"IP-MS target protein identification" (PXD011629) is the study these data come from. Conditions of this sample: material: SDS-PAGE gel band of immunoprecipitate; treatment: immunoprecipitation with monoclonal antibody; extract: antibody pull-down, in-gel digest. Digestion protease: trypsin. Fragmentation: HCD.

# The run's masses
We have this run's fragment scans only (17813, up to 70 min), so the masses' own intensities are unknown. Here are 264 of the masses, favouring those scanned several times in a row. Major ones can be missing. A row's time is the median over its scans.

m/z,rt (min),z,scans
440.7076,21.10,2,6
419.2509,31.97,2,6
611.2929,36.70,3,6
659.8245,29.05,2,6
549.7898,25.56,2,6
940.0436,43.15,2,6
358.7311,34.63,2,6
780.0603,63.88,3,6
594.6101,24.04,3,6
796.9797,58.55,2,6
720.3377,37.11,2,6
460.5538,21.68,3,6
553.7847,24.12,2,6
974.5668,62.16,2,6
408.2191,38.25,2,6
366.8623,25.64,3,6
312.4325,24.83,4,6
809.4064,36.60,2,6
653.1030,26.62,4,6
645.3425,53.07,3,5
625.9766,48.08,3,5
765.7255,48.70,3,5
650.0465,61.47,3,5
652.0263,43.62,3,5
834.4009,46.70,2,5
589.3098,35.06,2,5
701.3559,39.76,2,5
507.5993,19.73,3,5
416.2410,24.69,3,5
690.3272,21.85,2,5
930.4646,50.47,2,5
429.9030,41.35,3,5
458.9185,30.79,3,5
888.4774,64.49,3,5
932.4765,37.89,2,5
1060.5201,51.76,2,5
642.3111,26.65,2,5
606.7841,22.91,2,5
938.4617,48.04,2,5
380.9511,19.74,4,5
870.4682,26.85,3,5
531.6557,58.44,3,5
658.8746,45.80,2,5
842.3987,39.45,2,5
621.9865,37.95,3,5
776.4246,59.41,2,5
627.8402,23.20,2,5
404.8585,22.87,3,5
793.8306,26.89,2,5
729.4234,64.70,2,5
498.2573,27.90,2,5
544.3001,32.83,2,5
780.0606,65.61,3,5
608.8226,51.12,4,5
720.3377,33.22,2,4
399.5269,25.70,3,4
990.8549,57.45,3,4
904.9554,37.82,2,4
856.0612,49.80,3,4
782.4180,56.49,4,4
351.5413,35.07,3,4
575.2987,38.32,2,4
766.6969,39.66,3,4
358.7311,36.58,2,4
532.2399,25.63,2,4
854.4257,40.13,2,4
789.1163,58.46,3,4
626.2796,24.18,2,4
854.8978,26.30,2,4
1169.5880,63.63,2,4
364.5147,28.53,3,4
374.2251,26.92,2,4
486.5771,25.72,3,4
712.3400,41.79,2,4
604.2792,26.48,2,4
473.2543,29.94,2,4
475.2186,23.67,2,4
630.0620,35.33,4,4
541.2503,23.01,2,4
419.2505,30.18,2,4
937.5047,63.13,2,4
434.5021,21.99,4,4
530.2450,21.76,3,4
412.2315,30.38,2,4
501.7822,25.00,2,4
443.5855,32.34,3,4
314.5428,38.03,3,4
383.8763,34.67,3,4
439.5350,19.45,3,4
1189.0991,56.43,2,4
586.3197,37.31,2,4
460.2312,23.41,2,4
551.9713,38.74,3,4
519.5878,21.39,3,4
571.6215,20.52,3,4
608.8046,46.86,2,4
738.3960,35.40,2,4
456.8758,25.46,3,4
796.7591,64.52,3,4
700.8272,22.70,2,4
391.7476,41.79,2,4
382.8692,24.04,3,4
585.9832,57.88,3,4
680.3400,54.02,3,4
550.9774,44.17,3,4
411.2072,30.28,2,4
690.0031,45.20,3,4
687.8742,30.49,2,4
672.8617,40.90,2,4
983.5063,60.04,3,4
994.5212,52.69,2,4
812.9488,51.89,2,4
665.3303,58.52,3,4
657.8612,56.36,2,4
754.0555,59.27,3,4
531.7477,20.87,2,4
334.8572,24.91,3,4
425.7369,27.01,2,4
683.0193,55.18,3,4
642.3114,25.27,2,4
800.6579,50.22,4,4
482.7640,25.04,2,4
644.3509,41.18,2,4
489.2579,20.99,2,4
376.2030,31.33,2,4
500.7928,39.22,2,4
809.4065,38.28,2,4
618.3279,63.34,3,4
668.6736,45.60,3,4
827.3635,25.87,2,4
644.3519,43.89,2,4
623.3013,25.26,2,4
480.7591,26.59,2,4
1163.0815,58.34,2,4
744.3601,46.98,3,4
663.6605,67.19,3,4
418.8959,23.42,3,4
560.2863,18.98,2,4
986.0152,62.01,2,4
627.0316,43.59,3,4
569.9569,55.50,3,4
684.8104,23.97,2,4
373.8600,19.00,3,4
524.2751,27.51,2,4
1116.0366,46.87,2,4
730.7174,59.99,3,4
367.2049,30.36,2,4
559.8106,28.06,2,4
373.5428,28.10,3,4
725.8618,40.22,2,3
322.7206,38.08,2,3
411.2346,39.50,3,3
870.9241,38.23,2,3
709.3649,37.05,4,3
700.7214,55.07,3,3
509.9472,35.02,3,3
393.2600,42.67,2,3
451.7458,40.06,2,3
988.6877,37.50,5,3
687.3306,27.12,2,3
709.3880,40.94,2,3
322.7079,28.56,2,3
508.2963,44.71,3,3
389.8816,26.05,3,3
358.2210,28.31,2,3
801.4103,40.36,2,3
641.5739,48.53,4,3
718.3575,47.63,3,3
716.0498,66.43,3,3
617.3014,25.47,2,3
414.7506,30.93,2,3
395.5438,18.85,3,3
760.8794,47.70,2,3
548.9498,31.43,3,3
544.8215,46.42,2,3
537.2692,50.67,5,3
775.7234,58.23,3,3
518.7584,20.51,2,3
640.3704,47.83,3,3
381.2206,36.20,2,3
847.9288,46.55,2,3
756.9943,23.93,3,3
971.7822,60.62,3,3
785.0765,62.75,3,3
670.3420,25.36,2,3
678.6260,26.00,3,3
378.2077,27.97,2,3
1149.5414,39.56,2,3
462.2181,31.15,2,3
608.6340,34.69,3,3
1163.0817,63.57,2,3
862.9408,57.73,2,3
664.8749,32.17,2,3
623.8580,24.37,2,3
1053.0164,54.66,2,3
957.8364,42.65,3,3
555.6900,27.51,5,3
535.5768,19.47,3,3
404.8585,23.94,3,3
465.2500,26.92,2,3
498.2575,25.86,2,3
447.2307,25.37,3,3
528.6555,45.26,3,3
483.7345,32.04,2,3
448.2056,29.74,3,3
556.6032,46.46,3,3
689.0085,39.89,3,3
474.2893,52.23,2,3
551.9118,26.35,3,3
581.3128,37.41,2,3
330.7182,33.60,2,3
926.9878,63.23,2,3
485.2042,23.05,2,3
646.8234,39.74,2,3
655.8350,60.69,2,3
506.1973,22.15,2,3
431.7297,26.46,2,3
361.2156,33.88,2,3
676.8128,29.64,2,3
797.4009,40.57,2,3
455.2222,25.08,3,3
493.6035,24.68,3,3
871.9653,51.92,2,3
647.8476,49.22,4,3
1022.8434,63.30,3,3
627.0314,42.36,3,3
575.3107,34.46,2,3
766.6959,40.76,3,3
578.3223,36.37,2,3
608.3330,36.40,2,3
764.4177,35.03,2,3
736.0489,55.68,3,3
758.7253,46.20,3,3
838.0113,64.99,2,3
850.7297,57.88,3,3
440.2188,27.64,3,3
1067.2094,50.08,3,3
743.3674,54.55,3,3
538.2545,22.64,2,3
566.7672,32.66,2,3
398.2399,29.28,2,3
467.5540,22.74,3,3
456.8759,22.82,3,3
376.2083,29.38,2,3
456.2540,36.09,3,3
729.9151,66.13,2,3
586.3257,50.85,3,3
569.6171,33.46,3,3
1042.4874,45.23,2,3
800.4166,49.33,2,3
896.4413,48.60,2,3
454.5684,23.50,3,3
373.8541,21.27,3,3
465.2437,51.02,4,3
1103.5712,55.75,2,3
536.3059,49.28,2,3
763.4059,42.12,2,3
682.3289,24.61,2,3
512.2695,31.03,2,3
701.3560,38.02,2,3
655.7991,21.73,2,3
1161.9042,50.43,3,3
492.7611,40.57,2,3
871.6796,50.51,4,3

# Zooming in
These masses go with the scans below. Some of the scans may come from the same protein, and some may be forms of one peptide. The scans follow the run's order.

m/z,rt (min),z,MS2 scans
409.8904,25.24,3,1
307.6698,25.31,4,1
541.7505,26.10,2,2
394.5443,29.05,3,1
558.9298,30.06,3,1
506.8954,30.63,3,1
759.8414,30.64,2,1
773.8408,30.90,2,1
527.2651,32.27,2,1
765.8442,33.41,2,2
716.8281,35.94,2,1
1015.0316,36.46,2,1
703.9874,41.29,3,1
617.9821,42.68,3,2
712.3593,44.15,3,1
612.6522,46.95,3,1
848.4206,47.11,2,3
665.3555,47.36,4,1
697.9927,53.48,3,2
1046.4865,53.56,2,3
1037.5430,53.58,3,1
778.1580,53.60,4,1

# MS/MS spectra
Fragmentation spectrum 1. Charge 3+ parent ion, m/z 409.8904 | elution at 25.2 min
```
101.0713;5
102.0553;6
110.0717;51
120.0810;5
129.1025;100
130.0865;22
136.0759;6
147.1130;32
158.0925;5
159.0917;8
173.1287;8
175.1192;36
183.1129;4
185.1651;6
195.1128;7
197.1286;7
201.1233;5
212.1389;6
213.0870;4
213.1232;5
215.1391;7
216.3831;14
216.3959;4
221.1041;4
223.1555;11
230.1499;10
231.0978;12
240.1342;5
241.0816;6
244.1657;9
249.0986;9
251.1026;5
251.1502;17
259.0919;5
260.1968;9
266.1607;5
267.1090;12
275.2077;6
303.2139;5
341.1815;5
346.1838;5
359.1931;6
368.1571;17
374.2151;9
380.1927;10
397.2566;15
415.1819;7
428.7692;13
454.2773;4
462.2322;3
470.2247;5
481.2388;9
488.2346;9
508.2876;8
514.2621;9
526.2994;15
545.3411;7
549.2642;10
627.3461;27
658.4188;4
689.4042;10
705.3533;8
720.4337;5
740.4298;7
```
Best hit: TKEELTEHIK (near certain)
From: Melanoma inhibitory activity protein 2 (MIA2, Q96PC5, Homo sapiens) (or a close relative)
Fragment matches:
102.0553 imm(E)
110.0717 imm(H)
129.1025 y1-H2O+
130.0865 y1-NH3+
147.1130 y1+
212.1389 b2-H2O+
213.1232 b2-NH3+
230.1499 b2+
260.1968 y2+
341.1815 b3-H2O+
359.1931 b3+
368.1571 internal-TEH
380.1927 internal-EHI
397.2566 y3+
470.2247 b4-H2O+
481.2388 internal-LTEH
488.2346 b4+
508.2876 y4-H2O+
526.2994 y4+
627.3461 y5+
740.4298 y6+

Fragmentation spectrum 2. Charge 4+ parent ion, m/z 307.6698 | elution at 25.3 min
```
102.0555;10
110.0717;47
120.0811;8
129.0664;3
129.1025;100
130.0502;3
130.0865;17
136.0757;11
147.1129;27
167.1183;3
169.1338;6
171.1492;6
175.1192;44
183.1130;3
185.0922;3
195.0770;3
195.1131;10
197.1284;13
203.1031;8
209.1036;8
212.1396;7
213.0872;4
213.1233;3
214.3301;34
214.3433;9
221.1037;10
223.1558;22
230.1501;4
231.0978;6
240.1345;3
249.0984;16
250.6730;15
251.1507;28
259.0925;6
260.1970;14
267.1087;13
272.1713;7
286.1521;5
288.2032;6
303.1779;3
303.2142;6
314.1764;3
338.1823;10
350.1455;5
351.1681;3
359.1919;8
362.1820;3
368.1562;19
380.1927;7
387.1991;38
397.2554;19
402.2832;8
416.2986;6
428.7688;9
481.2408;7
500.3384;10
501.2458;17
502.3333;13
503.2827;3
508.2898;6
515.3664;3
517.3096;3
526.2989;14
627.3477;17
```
The same neutral mass as scan 1, at another charge and at about the same time. The peaks in common include scan 1's b2+, b3+, y1+, y2+, y3+, y4+ and y5+.
Best hit: TKEELTEHIK (near certain)
From: Melanoma inhibitory activity protein 2 (MIA2, Q96PC5, Homo sapiens) (or a close relative)
Fragment matches:
102.0555 imm(E)
110.0717 imm(H)
129.1025 y1-H2O+
130.0865 y1-NH3+
147.1129 y1+
212.1396 b2-H2O+
213.1233 b2-NH3+
230.1501 b2+
260.1970 y2+
314.1764 y5++
350.1455 internal-TEH-H2O
359.1919 b3+
362.1820 internal-EHI-H2O
368.1562 internal-TEH
380.1927 internal-EHI
397.2554 y3+
481.2408 internal-LTEH
508.2898 y4-H2O+
526.2989 y4+
627.3477 y5+

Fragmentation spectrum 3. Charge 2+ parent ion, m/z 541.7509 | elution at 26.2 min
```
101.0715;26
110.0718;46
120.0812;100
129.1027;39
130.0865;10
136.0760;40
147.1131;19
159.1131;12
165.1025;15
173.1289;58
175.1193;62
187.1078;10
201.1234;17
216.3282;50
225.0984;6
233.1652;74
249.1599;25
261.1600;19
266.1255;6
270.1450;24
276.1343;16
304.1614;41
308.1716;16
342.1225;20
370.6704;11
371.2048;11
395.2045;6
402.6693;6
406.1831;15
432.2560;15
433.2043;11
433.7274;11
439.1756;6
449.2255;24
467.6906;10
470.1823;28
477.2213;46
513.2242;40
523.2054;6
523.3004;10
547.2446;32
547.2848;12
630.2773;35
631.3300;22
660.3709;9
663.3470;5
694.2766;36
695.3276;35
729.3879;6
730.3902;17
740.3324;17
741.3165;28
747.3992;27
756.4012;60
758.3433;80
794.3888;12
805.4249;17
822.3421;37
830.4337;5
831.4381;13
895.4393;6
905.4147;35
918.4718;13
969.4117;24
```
Best hit: IFQM[Oxidation]NEER (near certain)
From: Melanoma inhibitory activity protein 2 (MIA2, Q96PC5, Homo sapiens)
Fragment matches:
101.0715 imm(Q)
120.0812 imm(F)
175.1193 y1+
233.1652 a2+
261.1600 b2+
304.1614 y2+
371.2048 b3-H2O+
402.6693 y6-H2O++
433.2043 y3+
547.2446 y4+
694.2766 y5+
758.3433 y6-CH4SO+
822.3421 y6+
905.4147 y7-CH4SO+
969.4117 y7+

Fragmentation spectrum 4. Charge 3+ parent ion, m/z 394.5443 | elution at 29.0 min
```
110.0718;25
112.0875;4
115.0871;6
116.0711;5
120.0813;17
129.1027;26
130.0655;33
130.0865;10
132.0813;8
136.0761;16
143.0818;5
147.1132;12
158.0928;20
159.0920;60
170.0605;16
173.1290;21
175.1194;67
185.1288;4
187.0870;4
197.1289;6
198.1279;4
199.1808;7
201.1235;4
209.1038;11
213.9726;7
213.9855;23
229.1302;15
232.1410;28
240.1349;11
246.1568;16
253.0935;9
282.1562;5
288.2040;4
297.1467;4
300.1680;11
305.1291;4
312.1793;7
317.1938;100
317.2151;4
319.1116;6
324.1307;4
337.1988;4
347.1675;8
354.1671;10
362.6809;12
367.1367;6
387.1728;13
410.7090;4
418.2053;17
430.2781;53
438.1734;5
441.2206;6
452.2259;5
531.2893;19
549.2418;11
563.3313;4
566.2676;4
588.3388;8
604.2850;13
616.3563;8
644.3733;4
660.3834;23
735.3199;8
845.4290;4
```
Best hit: KAHDNWLAAR (near certain)
From: Melanoma inhibitory activity protein 2 (MIA2, Q96PC5, Homo sapiens)
Fragment matches:
110.0718 imm(H)
112.0875 imm(R-NH3)
115.0871 internal-AA-CO
143.0818 internal-AA
158.0928 y1-NH3+
159.0920 imm(W)
175.1194 y1+
185.1288 internal-LA
209.1038 internal-AH
229.1302 y2-NH3+
246.1568 y2+
253.0935 internal-HD
300.1680 y3-NH3+
317.1938 y3+
324.1307 internal-AHD
337.1988 b3+
367.1367 internal-HDN
430.2781 y4+
438.1734 internal-AHDN
452.2259 b4+
549.2418 b5-NH3+
566.2676 b5+
616.3563 y5+
735.3199 b6-NH3+
845.4290 y7+

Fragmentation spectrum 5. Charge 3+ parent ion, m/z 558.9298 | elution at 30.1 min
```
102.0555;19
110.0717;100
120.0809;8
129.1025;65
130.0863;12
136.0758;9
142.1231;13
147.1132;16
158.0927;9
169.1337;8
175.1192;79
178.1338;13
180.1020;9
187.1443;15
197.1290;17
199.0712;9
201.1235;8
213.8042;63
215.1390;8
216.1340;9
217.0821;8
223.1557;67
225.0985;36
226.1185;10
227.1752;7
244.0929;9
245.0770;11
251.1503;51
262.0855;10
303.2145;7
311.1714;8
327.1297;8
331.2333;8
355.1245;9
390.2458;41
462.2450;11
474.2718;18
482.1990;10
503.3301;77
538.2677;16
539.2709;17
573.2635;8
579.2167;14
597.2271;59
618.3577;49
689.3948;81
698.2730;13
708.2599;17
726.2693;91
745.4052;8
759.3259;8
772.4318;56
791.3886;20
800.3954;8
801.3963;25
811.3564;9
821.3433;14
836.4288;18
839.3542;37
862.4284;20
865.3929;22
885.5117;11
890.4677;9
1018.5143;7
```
Best hit: HSEQDELM[Oxidation]ADISKR (near certain)
From: Melanoma inhibitory activity protein 2 (MIA2, Q96PC5, Homo sapiens)
Fragment matches:
102.0555 imm(E)
110.0717 imm(H)
158.0927 y1-NH3+
175.1192 y1+
199.0712 internal-SE-H2O
201.1235 internal-IS
216.1340 internal-SK
217.0821 internal-SE
225.0985 b2+
244.0929 internal-QD
245.0770 internal-DE
303.2145 y2+
355.1245 b6-NH3++
390.2458 y3+
482.1990 b4+
503.3301 y4+
579.2167 b5-H2O+
597.2271 b5+
618.3577 y5+
689.3948 y6+
698.2730 a6+
708.2599 b6-H2O+
726.2693 b6+
772.4318 y7-CH4SO+
811.3564 a7+
821.3433 b7-H2O+
836.4288 y7+
839.3542 b7+
885.5117 y8-CH4SO+

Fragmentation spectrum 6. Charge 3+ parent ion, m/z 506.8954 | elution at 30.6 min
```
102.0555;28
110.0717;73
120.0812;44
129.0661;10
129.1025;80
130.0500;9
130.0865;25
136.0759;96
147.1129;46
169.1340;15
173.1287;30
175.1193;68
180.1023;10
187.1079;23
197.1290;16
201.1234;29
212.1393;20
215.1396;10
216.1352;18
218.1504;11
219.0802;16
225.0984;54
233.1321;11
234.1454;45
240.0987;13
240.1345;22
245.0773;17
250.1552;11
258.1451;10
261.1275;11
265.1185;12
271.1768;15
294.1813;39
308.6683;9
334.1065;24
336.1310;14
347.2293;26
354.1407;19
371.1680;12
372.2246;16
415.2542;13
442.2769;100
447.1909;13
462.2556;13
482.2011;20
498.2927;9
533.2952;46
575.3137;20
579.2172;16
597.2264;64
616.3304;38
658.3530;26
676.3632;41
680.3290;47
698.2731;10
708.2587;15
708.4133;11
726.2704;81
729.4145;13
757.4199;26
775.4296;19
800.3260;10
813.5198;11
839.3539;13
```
Against scan 5, the neutral mass is about 156.10 Da lighter. Shared peaks include scan 5's b2+, b4+, b5+, b6+ and b7+. Shifted by that mass: that scan's y2+ to 147.1129 (y1+ here), y3+ to 234.1454 (y2+ here), y4+ to 347.2293 (y3+ here), y5+ to 462.2556 (y4+ here), y6+ to 533.2952 (y5+ here).
Best hit: HSEQDELM[Oxidation]ADISK (near certain)
From: Melanoma inhibitory activity protein 2 (MIA2, Q96PC5, Homo sapiens)
Fragment matches:
102.0555 imm(E)
110.0717 imm(H)
129.1025 y1-H2O+
130.0865 y1-NH3+
147.1129 y1+
216.1352 y2-H2O+
225.0984 b2+
234.1454 y2+
258.1451 y5-H2O++
334.1065 internal-M[Oxidation]AD
336.1310 b3-H2O+
347.2293 y3+
354.1407 b3+
447.1909 internal-LM[Oxidation]AD
462.2556 y4+
482.2011 b4+
533.2952 y5+
579.2172 b5-H2O+
597.2264 b5+
616.3304 y6-CH4SO+
680.3290 y6+
698.2731 a6+
708.2587 b6-H2O+
726.2704 b6+
729.4145 y7-CH4SO+
839.3539 b7+

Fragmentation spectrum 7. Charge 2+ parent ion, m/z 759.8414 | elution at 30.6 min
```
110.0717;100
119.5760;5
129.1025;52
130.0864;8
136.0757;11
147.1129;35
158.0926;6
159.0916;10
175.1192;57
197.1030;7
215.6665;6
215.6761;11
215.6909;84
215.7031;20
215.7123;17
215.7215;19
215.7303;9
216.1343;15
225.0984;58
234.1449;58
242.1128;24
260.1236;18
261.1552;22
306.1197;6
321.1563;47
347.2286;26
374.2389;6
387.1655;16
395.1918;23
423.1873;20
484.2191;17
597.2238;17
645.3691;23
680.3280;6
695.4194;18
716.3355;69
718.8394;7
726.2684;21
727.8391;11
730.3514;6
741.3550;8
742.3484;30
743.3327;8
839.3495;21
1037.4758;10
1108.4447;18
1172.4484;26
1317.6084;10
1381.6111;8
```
Same neutral mass as scan 6, in a different charge state and at about the same time. Recurring here: scan 6's b2+, b5+, b6+, b7+, y1+, y2+, y3+ and y6+.
Best hit: HSEQDELM[Oxidation]ADISK (near certain)
From: Melanoma inhibitory activity protein 2 (MIA2, Q96PC5, Homo sapiens)
Fragment matches:
110.0717 imm(H)
129.1025 y1-H2O+
130.0864 y1-NH3+
147.1129 y1+
197.1030 a2+
216.1343 y2-H2O+
225.0984 b2+
234.1449 y2+
347.2286 y3+
597.2238 b5+
680.3280 y6+
726.2684 b6+
727.8391 parent-CH4SO++
839.3495 b7+
1037.4758 y9+
1172.4484 b10+
1317.6084 y12-CH4SO+
1381.6111 y12+

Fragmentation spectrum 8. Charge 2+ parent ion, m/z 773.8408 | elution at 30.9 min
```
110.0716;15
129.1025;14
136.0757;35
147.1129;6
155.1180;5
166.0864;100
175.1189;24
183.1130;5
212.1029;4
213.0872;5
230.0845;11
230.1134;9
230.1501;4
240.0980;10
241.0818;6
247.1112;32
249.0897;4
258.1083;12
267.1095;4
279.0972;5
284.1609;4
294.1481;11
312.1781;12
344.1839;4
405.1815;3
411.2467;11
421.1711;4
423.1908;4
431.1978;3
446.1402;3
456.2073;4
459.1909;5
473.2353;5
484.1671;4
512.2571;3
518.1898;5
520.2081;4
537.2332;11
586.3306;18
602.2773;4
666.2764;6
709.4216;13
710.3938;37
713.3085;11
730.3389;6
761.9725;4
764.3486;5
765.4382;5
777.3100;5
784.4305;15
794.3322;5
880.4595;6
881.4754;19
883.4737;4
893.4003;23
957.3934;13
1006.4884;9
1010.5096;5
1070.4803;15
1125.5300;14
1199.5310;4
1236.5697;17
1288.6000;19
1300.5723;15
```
Best hit: VM[Oxidation]TELYQENEM[Oxidation]K (near certain)
From: Melanoma inhibitory activity protein 2 (MIA2, Q96PC5, Homo sapiens) (or a close relative)
Fragment matches:
129.1025 y1-H2O+
136.0757 imm(Y)
147.1129 y1+
183.1130 b2-CH4SO+
230.1501 y2-CH4SO+
247.1112 b2+
284.1609 b3-CH4SO+
294.1481 y2+
344.1839 internal-TEL
405.1815 y3-H2O+
421.1711 internal-YQE
423.1908 y3+
459.1909 b4-H2O+
473.2353 y4-CH4SO+
520.2081 y4-NH3+
537.2332 y4+
602.2773 y5-CH4SO+
666.2764 y5+
730.3389 y6-CH4SO+
777.3100 y6-NH3+
794.3322 y6+
893.4003 y7-CH4SO+
957.3934 y7+
1006.4884 y8-CH4SO+
1070.4803 y8+
1199.5310 y9+
1236.5697 y10-CH4SO+
1300.5723 y10+

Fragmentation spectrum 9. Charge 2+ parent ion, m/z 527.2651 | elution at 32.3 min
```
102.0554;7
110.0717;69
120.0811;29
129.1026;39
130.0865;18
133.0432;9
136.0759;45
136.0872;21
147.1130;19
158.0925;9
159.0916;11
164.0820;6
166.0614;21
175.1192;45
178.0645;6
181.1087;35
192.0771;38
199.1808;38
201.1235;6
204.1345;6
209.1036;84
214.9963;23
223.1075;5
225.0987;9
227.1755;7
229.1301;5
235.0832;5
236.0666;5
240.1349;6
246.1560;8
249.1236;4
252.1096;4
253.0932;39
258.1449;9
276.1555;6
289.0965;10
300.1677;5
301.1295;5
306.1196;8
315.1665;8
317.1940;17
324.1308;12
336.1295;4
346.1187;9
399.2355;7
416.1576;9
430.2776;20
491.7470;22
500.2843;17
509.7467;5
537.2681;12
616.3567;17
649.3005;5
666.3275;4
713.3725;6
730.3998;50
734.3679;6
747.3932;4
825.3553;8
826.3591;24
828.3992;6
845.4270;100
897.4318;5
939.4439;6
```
Against scan 4, this peptide measures about 128.10 Da lighter. Shared peaks include scan 4's y1+, y2+, y3+, y4+, y5+ and y7+. Moved by the same mass: scan 4's b3+ to 209.1036 (b2+ here), b4+ to 324.1308 (b3+ here).
Best hit: AHDNWLAAR (near certain)
From: Melanoma inhibitory activity protein 2 (MIA2, Q96PC5, Homo sapiens)
Fragment matches:
110.0717 imm(H)
158.0925 y1-NH3+
159.0916 imm(W)
175.1192 y1+
181.1087 a2+
209.1036 b2+
225.0987 internal-HD-CO
229.1301 y2-NH3+
246.1560 y2+
253.0932 internal-HD
300.1677 y3-NH3+
301.1295 internal-NW
306.1196 b3-H2O+
317.1940 y3+
324.1308 b3+
416.1576 internal-DNW
430.2776 y4+
491.7470 y8++
616.3567 y5+
713.3725 y6-NH3+
730.3998 y6+
828.3992 y7-NH3+
845.4270 y7+

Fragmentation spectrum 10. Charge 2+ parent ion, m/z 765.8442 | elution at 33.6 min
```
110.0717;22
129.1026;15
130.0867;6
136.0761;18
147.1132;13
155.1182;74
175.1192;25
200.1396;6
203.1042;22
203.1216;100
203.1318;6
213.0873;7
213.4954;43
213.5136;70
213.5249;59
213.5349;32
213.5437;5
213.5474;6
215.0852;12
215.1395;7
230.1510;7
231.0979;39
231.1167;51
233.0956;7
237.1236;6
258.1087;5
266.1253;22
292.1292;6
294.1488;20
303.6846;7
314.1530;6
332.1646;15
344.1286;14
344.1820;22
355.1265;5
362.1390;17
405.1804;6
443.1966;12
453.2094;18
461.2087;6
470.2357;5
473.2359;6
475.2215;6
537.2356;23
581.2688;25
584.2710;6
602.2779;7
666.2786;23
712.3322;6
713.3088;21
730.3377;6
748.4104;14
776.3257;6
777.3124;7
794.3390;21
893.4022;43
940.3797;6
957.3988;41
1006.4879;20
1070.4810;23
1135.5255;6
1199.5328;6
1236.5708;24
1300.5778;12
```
Compared with scan 8, this peptide measures about 15.99 Da lighter. Recurring here: that scan's y2+, y4+, y5+, y6+, y7+, y8+, y9+ and y10+. Moved by the same mass: scan 8's b2+ to 231.1167.
Best hit: VMTELYQENEM[Oxidation]K (near certain)
From: Melanoma inhibitory activity protein 2 (MIA2, Q96PC5, Homo sapiens) (or a close relative)
Fragment matches:
129.1026 y1-H2O+
130.0867 y1-NH3+
136.0761 imm(Y)
147.1132 y1+
203.1216 a2+
230.1510 y2-CH4SO+
231.1167 b2+
294.1488 y2+
314.1530 b3-H2O+
332.1646 b3+
344.1286 internal-MTE-H2O
344.1820 internal-TEL
362.1390 internal-MTE
405.1804 y3-H2O+
443.1966 b4-H2O+
461.2087 b4+
473.2359 y4-CH4SO+
475.2215 internal-MTEL
537.2356 y4+
602.2779 y5-CH4SO+
666.2786 y5+
730.3377 y6-CH4SO+
776.3257 y6-H2O+
777.3124 y6-NH3+
794.3390 y6+
893.4022 y7-CH4SO+
940.3797 y7-NH3+
957.3988 y7+
1006.4879 y8-CH4SO+
1070.4810 y8+
1135.5255 y9-CH4SO+
1199.5328 y9+
1236.5708 y10-CH4SO+
1300.5778 y10+

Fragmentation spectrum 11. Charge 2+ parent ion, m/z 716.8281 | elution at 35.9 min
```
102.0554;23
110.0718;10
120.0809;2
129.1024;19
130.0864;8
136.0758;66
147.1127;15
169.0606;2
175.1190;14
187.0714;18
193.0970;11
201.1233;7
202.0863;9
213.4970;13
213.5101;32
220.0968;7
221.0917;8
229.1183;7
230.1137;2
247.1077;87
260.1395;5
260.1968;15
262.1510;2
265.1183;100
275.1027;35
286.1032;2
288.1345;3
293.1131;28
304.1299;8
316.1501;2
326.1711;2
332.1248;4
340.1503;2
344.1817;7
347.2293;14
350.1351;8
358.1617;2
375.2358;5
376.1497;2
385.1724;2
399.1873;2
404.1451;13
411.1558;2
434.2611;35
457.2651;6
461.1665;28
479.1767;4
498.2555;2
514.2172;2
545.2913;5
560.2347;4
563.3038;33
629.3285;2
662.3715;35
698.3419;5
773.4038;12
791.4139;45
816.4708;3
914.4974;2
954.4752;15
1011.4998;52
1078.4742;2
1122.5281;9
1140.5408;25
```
Best hit: EYEGYEVESSLK (near certain)
From: Melanoma inhibitory activity protein 2 (MIA2, Q96PC5, Homo sapiens) (or a close relative)
Fragment matches:
102.0554 a1+
129.1024 y1-H2O+
130.0864 y1-NH3+
136.0758 imm(Y)
147.1127 y1+
169.0606 internal-EG-H2O
187.0714 internal-EG
193.0970 internal-GY-CO
201.1233 internal-SL
221.0917 internal-GY
229.1183 internal-EV
260.1968 y2+
265.1183 a2+
275.1027 b2-H2O+
293.1131 b2+
316.1501 internal-VES
332.1248 internal-YEG-H2O
340.1503 internal-EVE-H2O
347.2293 y3+
350.1351 internal-YEG
358.1617 internal-EVE
404.1451 b3-H2O+
434.2611 y4+
461.1665 b4-H2O+
479.1767 b4+
545.2913 y5-H2O+
563.3038 y5+
662.3715 y6+
773.4038 y7-H2O+
791.4139 y7+
954.4752 y8+
1011.4998 y9+
1122.5281 y10-H2O+
1140.5408 y10+

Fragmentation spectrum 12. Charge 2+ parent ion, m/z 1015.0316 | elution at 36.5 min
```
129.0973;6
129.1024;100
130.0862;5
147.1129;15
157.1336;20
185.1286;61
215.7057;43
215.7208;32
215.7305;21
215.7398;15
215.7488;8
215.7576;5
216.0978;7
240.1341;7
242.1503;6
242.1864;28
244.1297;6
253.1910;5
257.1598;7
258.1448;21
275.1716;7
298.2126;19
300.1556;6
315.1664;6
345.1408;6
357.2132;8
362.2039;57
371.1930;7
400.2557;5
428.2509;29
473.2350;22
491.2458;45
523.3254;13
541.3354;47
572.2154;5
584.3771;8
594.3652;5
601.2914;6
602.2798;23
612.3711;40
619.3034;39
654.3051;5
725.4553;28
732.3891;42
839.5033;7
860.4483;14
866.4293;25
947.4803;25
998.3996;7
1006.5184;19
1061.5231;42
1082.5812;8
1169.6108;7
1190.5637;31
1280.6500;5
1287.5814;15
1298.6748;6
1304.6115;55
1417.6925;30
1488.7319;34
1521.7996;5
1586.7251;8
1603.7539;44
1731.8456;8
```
Best hit: IAIKDALNENSQLQESQK (near certain)
From: Melanoma inhibitory activity protein 2 (MIA2, Q96PC5, Homo sapiens)
Fragment matches:
129.1024 y1-H2O+
130.0862 y1-NH3+
147.1129 y1+
157.1336 a2+
185.1286 b2+
216.0978 internal-SQ
242.1503 internal-QL
242.1864 internal-IK
244.1297 internal-KD
257.1598 y2-H2O+
258.1448 y2-NH3+
275.1716 y2+
298.2126 b3+
300.1556 internal-DAL
315.1664 internal-KDA
345.1408 internal-QES
357.2132 internal-IKD
362.2039 y3+
371.1930 internal-LQE
428.2509 internal-AIKD
473.2350 y4-H2O+
491.2458 y4+
523.3254 b5-H2O+
541.3354 b5+
584.3771 a6+
594.3652 b6-H2O+
601.2914 y5-H2O+
602.2798 y5-NH3+
612.3711 b6+
619.3034 y5+
725.4553 b7+
732.3891 y6+
839.5033 b8+
860.4483 y7+
866.4293 y15++
947.4803 y8+
1006.5184 parent-NH3++
1061.5231 y9+
1082.5812 b10+
1169.6108 b11+
1190.5637 y10+
1280.6500 b12-NH3+
1287.5814 y11-NH3+
1304.6115 y11+
1417.6925 y12+
1488.7319 y13+
1521.7996 b14-NH3+
1586.7251 y14-NH3+
1603.7539 y14+
1731.8456 y15+

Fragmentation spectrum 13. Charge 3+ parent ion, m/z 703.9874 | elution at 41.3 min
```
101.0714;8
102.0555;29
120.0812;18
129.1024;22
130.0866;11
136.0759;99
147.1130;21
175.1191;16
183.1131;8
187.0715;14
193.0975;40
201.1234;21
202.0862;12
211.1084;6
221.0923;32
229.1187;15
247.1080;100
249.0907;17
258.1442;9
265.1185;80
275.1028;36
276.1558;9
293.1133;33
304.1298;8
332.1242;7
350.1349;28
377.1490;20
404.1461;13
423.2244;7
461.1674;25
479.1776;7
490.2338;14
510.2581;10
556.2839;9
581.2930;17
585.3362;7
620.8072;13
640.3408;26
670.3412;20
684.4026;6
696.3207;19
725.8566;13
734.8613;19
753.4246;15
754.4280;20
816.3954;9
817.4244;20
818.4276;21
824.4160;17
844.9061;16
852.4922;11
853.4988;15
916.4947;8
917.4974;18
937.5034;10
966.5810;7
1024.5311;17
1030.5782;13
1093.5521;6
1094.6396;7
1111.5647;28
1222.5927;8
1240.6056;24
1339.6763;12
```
Relative to scan 11, the neutral mass is about 677.30 Da heavier. Recurring here: scan 11's b2+, b4+ and y1+. Shifted by that mass: scan 11's y2+ to 937.5034 (y8+ here), y3+ to 1024.5311 (y9+ here), y4+ to 1111.5647 (y10+ here), y5+ to 1240.6056 (y11+ here), y6+ to 1339.6763 (y12+ here).
Best hit: EYEGYEVESSLKDASFEK (near certain)
From: Melanoma inhibitory activity protein 2 (MIA2, Q96PC5, Homo sapiens)
Fragment matches:
102.0555 a1+
120.0812 imm(F)
129.1024 y1-H2O+
130.0866 y1-NH3+
136.0759 imm(Y)
147.1130 y1+
183.1131 internal-SL-H2O
187.0715 internal-EG
193.0975 internal-GY-CO
201.1234 internal-SL
211.1084 internal-EV-H2O
221.0923 internal-GY
229.1187 internal-EV
258.1442 y2-H2O+
265.1185 a2+
275.1028 b2-H2O+
276.1558 y2+
293.1133 b2+
332.1242 internal-YEG-H2O
350.1349 internal-YEG
404.1461 b3-H2O+
423.2244 y3+
461.1674 b4-H2O+
479.1776 b4+
510.2581 y4+
556.2839 y10++
581.2930 y5+
620.8072 y11++
670.3412 y12++
696.3207 y6+
725.8566 y13-H2O++
734.8613 y13++
816.3954 y14++
824.4160 y7+
844.9061 y15++
937.5034 y8+
1024.5311 y9+
1093.5521 y10-H2O+
1111.5647 y10+
1222.5927 y11-H2O+
1240.6056 y11+
1339.6763 y12+

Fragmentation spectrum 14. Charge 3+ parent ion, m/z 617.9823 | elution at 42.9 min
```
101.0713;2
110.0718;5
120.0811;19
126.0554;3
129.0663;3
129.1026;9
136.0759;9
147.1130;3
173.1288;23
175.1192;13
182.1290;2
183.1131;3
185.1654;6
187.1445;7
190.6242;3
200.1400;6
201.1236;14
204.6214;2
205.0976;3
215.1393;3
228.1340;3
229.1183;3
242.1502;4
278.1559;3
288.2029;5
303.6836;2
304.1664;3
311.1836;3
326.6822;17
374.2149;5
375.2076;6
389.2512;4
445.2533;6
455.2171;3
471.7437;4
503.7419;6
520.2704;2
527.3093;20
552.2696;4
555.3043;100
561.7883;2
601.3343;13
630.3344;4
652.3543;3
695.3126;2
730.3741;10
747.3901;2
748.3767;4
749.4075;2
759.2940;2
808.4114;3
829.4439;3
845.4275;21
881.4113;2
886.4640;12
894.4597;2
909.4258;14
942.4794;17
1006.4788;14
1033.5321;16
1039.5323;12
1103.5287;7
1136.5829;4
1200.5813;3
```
Best hit: RGPPFPPPPPGAM[Oxidation]FGASR (very likely)
From: Melanoma inhibitory activity protein 2 (MIA2, Q96PC5, Homo sapiens)
Fragment matches:
101.0713 internal-GA-CO
120.0811 imm(F)
129.0663 internal-GA
175.1192 y1+
204.6214 b4++
205.0976 internal-FG
278.1559 b5++
311.1836 b3+
326.6822 b6++
375.2076 b7++
455.2171 y9++
471.7437 y10-CH4SO++
503.7419 y10++
520.2704 y11-CH4SO++
527.3093 a5+
552.2696 y11++
555.3043 b5+
652.3543 b6+
748.3767 y8-CH4SO+
749.4075 b7+
829.4439 b8-NH3+
845.4275 y9-CH4SO+
909.4258 y9+
942.4794 y10-CH4SO+
1006.4788 y10+
1039.5323 y11-CH4SO+
1103.5287 y11+
1136.5829 y12-CH4SO+
1200.5813 y12+

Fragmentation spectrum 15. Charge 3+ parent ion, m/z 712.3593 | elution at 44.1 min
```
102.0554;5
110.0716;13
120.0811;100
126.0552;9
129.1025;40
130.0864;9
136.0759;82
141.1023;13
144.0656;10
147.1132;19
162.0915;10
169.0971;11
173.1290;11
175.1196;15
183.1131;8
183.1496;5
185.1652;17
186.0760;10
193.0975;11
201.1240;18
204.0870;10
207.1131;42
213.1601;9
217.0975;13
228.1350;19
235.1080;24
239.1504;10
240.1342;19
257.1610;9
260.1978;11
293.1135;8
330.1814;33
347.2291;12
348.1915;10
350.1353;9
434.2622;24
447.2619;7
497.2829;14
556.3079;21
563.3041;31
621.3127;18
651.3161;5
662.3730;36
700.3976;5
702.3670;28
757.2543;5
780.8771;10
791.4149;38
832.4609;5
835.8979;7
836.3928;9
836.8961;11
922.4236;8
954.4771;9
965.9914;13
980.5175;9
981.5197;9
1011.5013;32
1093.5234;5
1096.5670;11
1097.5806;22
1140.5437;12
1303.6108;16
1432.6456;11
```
Against scan 11, this peptide measures about 702.41 Da heavier. Shared peaks include scan 11's y3+, y4+, y5+, y6+, y7+, y8+, y9+ and y10+.
Best hit: FSLVQKEYEGYEVESSLK (near certain)
From: Melanoma inhibitory activity protein 2 (MIA2, Q96PC5, Homo sapiens) (or a close relative)
Fragment matches:
102.0554 imm(E)
120.0811 imm(F)
129.1025 y1-H2O+
130.0864 y1-NH3+
136.0759 imm(Y)
147.1132 y1+
173.1290 internal-SL-CO
183.1131 internal-SL-H2O
185.1652 internal-LV-CO
201.1240 internal-SL
207.1131 a2+
213.1601 internal-LV
217.0975 b2-H2O+
228.1350 internal-VQ
235.1080 b2+
257.1610 internal-QK
260.1978 y2+
293.1135 internal-EY
330.1814 b3-H2O+
347.2291 y3+
348.1915 b3+
350.1353 internal-YEG
434.2622 y4+
447.2619 b4+
563.3041 y5+
662.3730 y6+
780.8771 y13++
791.4149 y7+
832.4609 b7+
835.8979 y14-H2O++
836.3928 y14-NH3++
836.8961 y14-NH3++ isotope
954.4771 y8+
1011.5013 y9+
1140.5437 y10+
1303.6108 y11+
1432.6456 y12+

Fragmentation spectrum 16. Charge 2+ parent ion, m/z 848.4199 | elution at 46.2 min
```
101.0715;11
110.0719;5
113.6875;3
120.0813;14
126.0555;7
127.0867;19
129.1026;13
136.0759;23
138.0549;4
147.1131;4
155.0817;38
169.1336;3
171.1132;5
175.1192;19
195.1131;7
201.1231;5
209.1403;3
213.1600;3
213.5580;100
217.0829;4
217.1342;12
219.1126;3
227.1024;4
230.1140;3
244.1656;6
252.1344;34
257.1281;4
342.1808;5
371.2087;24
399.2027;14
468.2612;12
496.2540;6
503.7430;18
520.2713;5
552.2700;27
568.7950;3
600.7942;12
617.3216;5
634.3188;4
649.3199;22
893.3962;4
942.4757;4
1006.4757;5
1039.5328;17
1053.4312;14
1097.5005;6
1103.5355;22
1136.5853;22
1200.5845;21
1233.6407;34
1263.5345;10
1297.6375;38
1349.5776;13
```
Relative to scan 14, this peptide measures about 156.10 Da lighter. The peaks in common include that scan's y1+, y10+, y10++, y11+, y11++ and y12+. Shifted by that mass: scan 14's b3+ to 155.0817 (b2+ here), b5+ to 399.2027 (b4+ here), b6+ to 496.2540 (b5+ here).
Best hit: GPPFPPPPPGAM[Oxidation]FGASR (very likely)
From: Melanoma inhibitory activity protein 2 (MIA2, Q96PC5, Homo sapiens)
Fragment matches:
120.0813 imm(F)
127.0867 a2+
155.0817 b2+
175.1192 y1+
195.1131 internal-PP
252.1344 b3+
342.1808 internal-PPF
371.2087 a4+
399.2027 b4+
468.2612 a5+
496.2540 b5+
503.7430 y10++
520.2713 y11-CH4SO++
552.2700 y11++
568.7950 y12-CH4SO++
600.7942 y12++
617.3216 y13-CH4SO++
649.3199 y13++
942.4757 y10-CH4SO+
1006.4757 y10+
1039.5328 y11-CH4SO+
1103.5355 y11+
1136.5853 y12-CH4SO+
1200.5845 y12+
1233.6407 y13-CH4SO+
1297.6375 y13+

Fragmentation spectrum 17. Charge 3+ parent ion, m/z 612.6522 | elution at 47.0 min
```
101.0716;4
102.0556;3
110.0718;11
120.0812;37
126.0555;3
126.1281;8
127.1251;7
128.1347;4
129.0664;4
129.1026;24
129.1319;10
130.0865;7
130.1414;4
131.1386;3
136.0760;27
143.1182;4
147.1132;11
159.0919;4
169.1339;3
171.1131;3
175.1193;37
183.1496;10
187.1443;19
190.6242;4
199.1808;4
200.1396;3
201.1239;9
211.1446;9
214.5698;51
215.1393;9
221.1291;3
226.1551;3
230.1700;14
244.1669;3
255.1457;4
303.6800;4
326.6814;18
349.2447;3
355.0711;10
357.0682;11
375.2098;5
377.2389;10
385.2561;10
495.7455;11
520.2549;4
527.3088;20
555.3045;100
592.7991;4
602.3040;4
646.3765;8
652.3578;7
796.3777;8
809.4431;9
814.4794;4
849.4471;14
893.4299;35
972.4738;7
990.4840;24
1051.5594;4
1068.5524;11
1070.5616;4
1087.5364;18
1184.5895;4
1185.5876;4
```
Relative to scan 14, this peptide measures about 15.99 Da lighter. Shared peaks include scan 14's b5+, b6+, b6++, b7++ and y1+. Moved by the same mass, divided by the ion's charge: scan 14's y9+ to 893.4299, y10+ to 990.4840, y10++ to 495.7455, y11+ to 1087.5364, y12+ to 1184.5895.
Best hit: RGPPFPPPPPGAMFGASR (very likely)
From: Melanoma inhibitory activity protein 2 (MIA2, Q96PC5, Homo sapiens)
Fragment matches:
101.0716 internal-GA-CO
120.0812 imm(F)
129.0664 internal-GA
175.1193 y1+
326.6814 b6++
375.2098 b7++
495.7455 y10++
520.2549 y5-NH3+
527.3088 a5+
555.3045 b5+
592.7991 y12++
652.3578 b6+
796.3777 y8+
893.4299 y9+
972.4738 y10-H2O+
990.4840 y10+
1087.5364 y11+
1184.5895 y12+
1185.5876 y12+ isotope

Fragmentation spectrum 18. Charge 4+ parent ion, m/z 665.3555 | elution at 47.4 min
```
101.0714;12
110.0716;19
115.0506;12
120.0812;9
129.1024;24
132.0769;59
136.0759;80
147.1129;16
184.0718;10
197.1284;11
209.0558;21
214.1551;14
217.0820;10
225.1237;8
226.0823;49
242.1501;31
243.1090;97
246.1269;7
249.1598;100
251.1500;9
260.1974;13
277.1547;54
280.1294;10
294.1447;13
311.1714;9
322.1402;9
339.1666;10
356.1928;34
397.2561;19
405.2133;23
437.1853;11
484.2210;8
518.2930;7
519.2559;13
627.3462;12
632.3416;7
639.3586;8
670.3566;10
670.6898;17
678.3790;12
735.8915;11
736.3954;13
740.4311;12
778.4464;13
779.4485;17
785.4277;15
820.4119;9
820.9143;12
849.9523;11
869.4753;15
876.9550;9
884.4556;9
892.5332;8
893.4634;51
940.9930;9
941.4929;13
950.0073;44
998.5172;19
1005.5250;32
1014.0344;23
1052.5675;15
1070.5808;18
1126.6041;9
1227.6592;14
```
Against scan 2, this peptide measures about 1430.74 Da heavier. Shared peaks include scan 2's y1+, y2+, y3+ and y5+.
Best hit: NQIYIQLSEVDKTKEELTEHIK (near certain)
From: Melanoma inhibitory activity protein 2 (MIA2, Q96PC5, Homo sapiens) (or a close relative)
Fragment matches:
101.0714 imm(Q)
110.0716 imm(H)
129.1024 y1-H2O+
136.0759 imm(Y)
147.1129 y1+
214.1551 internal-QI-CO
217.0820 internal-SE
226.0823 b2-NH3+
242.1501 internal-QI
243.1090 b2+
249.1598 internal-IY-CO
251.1500 internal-HI
260.1974 y2+
277.1547 internal-IY
339.1666 b3-NH3+
356.1928 b3+
397.2561 y3+
405.2133 internal-QIY
519.2559 b4+
627.3462 y5+
632.3416 b5+
678.3790 y11++
735.8915 y12++
736.3954 y12++ isotope
740.4311 y6+
785.4277 y13++
849.9523 y14++
869.4753 y7+
884.4556 y15-H2O++
893.4634 y15++
941.4929 y16-NH3++
950.0073 y16++
998.5172 y8+
1005.5250 y17-NH3++
1014.0344 y17++
1070.5808 y18++
1126.6041 y9+
1227.6592 y10+

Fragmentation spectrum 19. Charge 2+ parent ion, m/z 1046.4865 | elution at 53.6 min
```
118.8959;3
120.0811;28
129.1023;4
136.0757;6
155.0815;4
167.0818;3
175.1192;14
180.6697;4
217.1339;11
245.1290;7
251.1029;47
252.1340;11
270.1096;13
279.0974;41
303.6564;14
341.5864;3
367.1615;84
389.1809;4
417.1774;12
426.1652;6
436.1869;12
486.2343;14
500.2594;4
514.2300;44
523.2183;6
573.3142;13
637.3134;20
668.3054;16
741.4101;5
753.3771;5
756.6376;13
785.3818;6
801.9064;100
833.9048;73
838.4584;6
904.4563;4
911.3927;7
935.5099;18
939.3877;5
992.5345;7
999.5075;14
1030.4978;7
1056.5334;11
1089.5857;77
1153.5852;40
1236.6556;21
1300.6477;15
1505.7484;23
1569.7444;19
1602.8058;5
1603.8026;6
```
Best hit: DYFPPGDFPGPPPAPFAM[Oxidation]R (near certain)
From: Melanoma inhibitory activity protein 2 (MIA2, Q96PC5, Homo sapiens)
Fragment matches:
120.0811 imm(F)
136.0757 imm(Y)
175.1192 y1+
251.1029 a2+
252.1340 internal-PPG
270.1096 internal-PGD
279.0974 b2+
367.1615 internal-PPGD
417.1774 internal-PGDF
426.1652 b3+
500.2594 y9++
514.2300 internal-PPGDF
523.2183 b4+
573.3142 y5-CH4SO+
637.3134 y5+
753.3771 y15-CH4SO++
785.3818 y15++
801.9064 y16-CH4SO++
833.9048 y16++
838.4584 y8-CH4SO+
911.3927 a8+
935.5099 y9-CH4SO+
939.3877 b8+
992.5345 y10-CH4SO+
999.5075 y9+
1056.5334 y10+
1089.5857 y11-CH4SO+
1153.5852 y11+
1236.6556 y12-CH4SO+
1300.6477 y12+
1505.7484 y15-CH4SO+
1569.7444 y15+
1602.8058 y16-CH4SO+
1603.8026 y16-CH4SO+ isotope

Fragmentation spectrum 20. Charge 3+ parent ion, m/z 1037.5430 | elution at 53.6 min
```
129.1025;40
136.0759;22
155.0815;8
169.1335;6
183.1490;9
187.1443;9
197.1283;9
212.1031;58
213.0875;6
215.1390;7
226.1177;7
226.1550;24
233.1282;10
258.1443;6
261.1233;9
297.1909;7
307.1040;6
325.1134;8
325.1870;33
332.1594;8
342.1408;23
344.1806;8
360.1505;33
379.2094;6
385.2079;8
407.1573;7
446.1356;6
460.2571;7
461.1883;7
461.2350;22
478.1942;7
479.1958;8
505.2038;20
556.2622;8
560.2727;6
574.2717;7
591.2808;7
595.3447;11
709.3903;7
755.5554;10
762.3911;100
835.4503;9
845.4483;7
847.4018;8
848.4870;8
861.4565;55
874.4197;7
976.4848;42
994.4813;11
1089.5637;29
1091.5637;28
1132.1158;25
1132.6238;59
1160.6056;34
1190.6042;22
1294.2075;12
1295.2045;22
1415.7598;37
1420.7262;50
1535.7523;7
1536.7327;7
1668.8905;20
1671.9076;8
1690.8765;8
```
Best hit: LTETELKFELLEKDPYALDVPNTAFGR as its M+1 isotope (very likely)
From: Melanoma inhibitory activity protein 2 (MIA2, Q96PC5, Homo sapiens)
Fragment matches:
136.0759 imm(Y)
187.1443 a2+
197.1283 b2-H2O+
215.1390 b2+
332.1594 internal-PYA
344.1806 b3+
379.2094 y3+
461.1883 internal-TETE
556.2622 b5-H2O+
560.2727 internal-PYALD
574.2717 b5+
762.3911 y7+
845.4483 b14++
861.4565 y8+
976.4848 y9+
1089.5637 y10+
1091.5637 b9+
1160.6056 y11+
1420.7262 y13+
1535.7523 y14+

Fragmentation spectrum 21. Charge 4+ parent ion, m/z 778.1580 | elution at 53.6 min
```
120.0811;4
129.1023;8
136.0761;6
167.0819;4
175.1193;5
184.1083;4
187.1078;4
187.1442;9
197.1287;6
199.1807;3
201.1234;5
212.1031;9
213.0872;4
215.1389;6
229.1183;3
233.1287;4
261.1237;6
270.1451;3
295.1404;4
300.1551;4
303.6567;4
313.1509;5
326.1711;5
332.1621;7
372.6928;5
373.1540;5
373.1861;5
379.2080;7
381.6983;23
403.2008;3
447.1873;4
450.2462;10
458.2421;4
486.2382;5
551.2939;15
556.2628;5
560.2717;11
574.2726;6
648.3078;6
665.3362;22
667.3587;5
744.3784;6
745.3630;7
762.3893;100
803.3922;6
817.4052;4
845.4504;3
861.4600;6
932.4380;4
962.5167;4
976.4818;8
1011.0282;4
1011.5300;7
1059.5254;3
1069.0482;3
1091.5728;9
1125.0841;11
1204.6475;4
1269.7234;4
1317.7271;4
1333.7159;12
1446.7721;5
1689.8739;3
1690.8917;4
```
Best hit: LTETELKFELLEKDPYALDVPNTAFGR (near certain)
From: Melanoma inhibitory activity protein 2 (MIA2, Q96PC5, Homo sapiens)
Fragment matches:
120.0811 imm(F)
136.0761 imm(Y)
175.1193 y1+
184.1083 internal-PN-CO
187.1442 a2+
197.1287 b2-H2O+
201.1234 internal-LD-CO
212.1031 internal-PN
213.0872 internal-DP
215.1389 b2+
229.1183 internal-LD
233.1287 internal-PY-CO
261.1237 internal-PY
295.1404 internal-PNT-H2O
300.1551 internal-ALD
313.1509 internal-PNT
326.1711 b3-H2O+
332.1621 internal-PYA
372.6928 y7-H2O++
373.1861 y7-NH3++
379.2080 y3+
381.6983 y7++
447.1873 internal-DPYA
450.2462 y4+
551.2939 y5+
556.2628 b5-H2O+
560.2717 internal-PYALD
574.2726 b5+
648.3078 y6-NH3+
665.3362 y6+
744.3784 y7-H2O+
745.3630 y7-NH3+
762.3893 y7+
845.4504 b14++
861.4600 y8+
962.5167 b8+
976.4818 y9+
1011.0282 b17++
1011.5300 b17++ isotope
1125.0841 b19++
1204.6475 b10+
1317.7271 b11+
1446.7721 b12+

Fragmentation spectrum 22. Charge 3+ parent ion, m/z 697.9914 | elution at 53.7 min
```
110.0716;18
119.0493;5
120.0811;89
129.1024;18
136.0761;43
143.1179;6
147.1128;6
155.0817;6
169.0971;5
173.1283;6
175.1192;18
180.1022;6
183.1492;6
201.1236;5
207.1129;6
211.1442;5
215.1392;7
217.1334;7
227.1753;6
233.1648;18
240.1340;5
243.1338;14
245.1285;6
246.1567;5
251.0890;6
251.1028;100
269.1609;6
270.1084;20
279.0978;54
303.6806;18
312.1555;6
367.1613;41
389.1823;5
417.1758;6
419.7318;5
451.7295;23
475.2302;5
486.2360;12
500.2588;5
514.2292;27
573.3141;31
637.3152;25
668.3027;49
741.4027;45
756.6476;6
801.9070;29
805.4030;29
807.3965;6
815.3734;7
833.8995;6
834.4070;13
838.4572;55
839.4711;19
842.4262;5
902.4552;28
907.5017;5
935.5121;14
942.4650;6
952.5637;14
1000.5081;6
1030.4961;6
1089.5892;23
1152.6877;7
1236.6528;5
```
Same neutral mass as scan 19, in a different charge state and at about the same time. Recurring here: that scan's b2+, y1+, y5+, y9++ and y16++.
Best hit: DYFPPGDFPGPPPAPFAM[Oxidation]R (very likely)
From: Melanoma inhibitory activity protein 2 (MIA2, Q96PC5, Homo sapiens)
Fragment matches:
120.0811 imm(F)
136.0761 imm(Y)
175.1192 y1+
251.1028 a2+
270.1084 internal-PGD
279.0978 b2+
367.1613 internal-PPGD
417.1758 internal-PGDF
419.7318 y8-CH4SO++
451.7295 y8++
500.2588 y9++
514.2292 internal-PPGDF
573.3141 y5-CH4SO+
637.3152 y5+
741.4027 y7-CH4SO+
801.9070 y16-CH4SO++
805.4030 y7+
833.8995 y16++
838.4572 y8-CH4SO+
902.4552 y8+
935.5121 y9-CH4SO+
1089.5892 y11-CH4SO+
1236.6528 y12-CH4SO+

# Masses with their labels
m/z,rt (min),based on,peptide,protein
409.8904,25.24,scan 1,TKEELTEHIK,MIA2 (or a close relative)
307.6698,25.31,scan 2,TKEELTEHIK,MIA2 (or a close relative)
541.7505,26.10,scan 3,IFQM[Oxidation]NEER,MIA2
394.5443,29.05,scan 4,KAHDNWLAAR,MIA2
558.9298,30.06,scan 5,HSEQDELM[Oxidation]ADISKR,MIA2
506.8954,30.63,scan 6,HSEQDELM[Oxidation]ADISK,MIA2
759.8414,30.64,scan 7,HSEQDELM[Oxidation]ADISK,MIA2
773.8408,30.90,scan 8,VM[Oxidation]TELYQENEM[Oxidation]K,MIA2 (or a close relative)
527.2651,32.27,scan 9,AHDNWLAAR,MIA2
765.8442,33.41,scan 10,VMTELYQENEM[Oxidation]K,MIA2 (or a close relative)
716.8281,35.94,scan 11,EYEGYEVESSLK,MIA2 (or a close relative)
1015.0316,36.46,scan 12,IAIKDALNENSQLQESQK,MIA2
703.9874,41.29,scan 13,EYEGYEVESSLKDASFEK,MIA2
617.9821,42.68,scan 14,RGPPFPPPPPGAM[Oxidation]FGASR,MIA2
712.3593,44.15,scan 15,FSLVQKEYEGYEVESSLK,MIA2 (or a close relative)
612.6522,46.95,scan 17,RGPPFPPPPPGAMFGASR,MIA2
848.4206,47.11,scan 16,GPPFPPPPPGAM[Oxidation]FGASR,MIA2
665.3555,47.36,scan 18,NQIYIQLSEVDKTKEELTEHIK,MIA2 (or a close relative)
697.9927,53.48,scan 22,DYFPPGDFPGPPPAPFAM[Oxidation]R,MIA2
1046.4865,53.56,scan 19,DYFPPGDFPGPPPAPFAM[Oxidation]R,MIA2
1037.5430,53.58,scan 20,LTETELKFELLEKDPYALDVPNTAFGR as its M+1 isotope,MIA2
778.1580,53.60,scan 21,LTETELKFELLEKDPYALDVPNTAFGR,MIA2

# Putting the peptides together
- Scans 1, 2, 3, 4, 5, 6, 7, 8, 9, 10, 11, 12, 13, 14, 15, 16, 17, 18, 19, 20, 21 and 22: 16 peptides of Melanoma inhibitory activity protein 2 (MIA2, Q96PC5, Homo sapiens). These scans cover residues 704-727, 767-780, 804-811, 814-831, 942-963, 992-1003, 1067-1076, 1096-1122 and 1323-1359 of its 1412 residues. 5 of the peptides could also come from a close relative.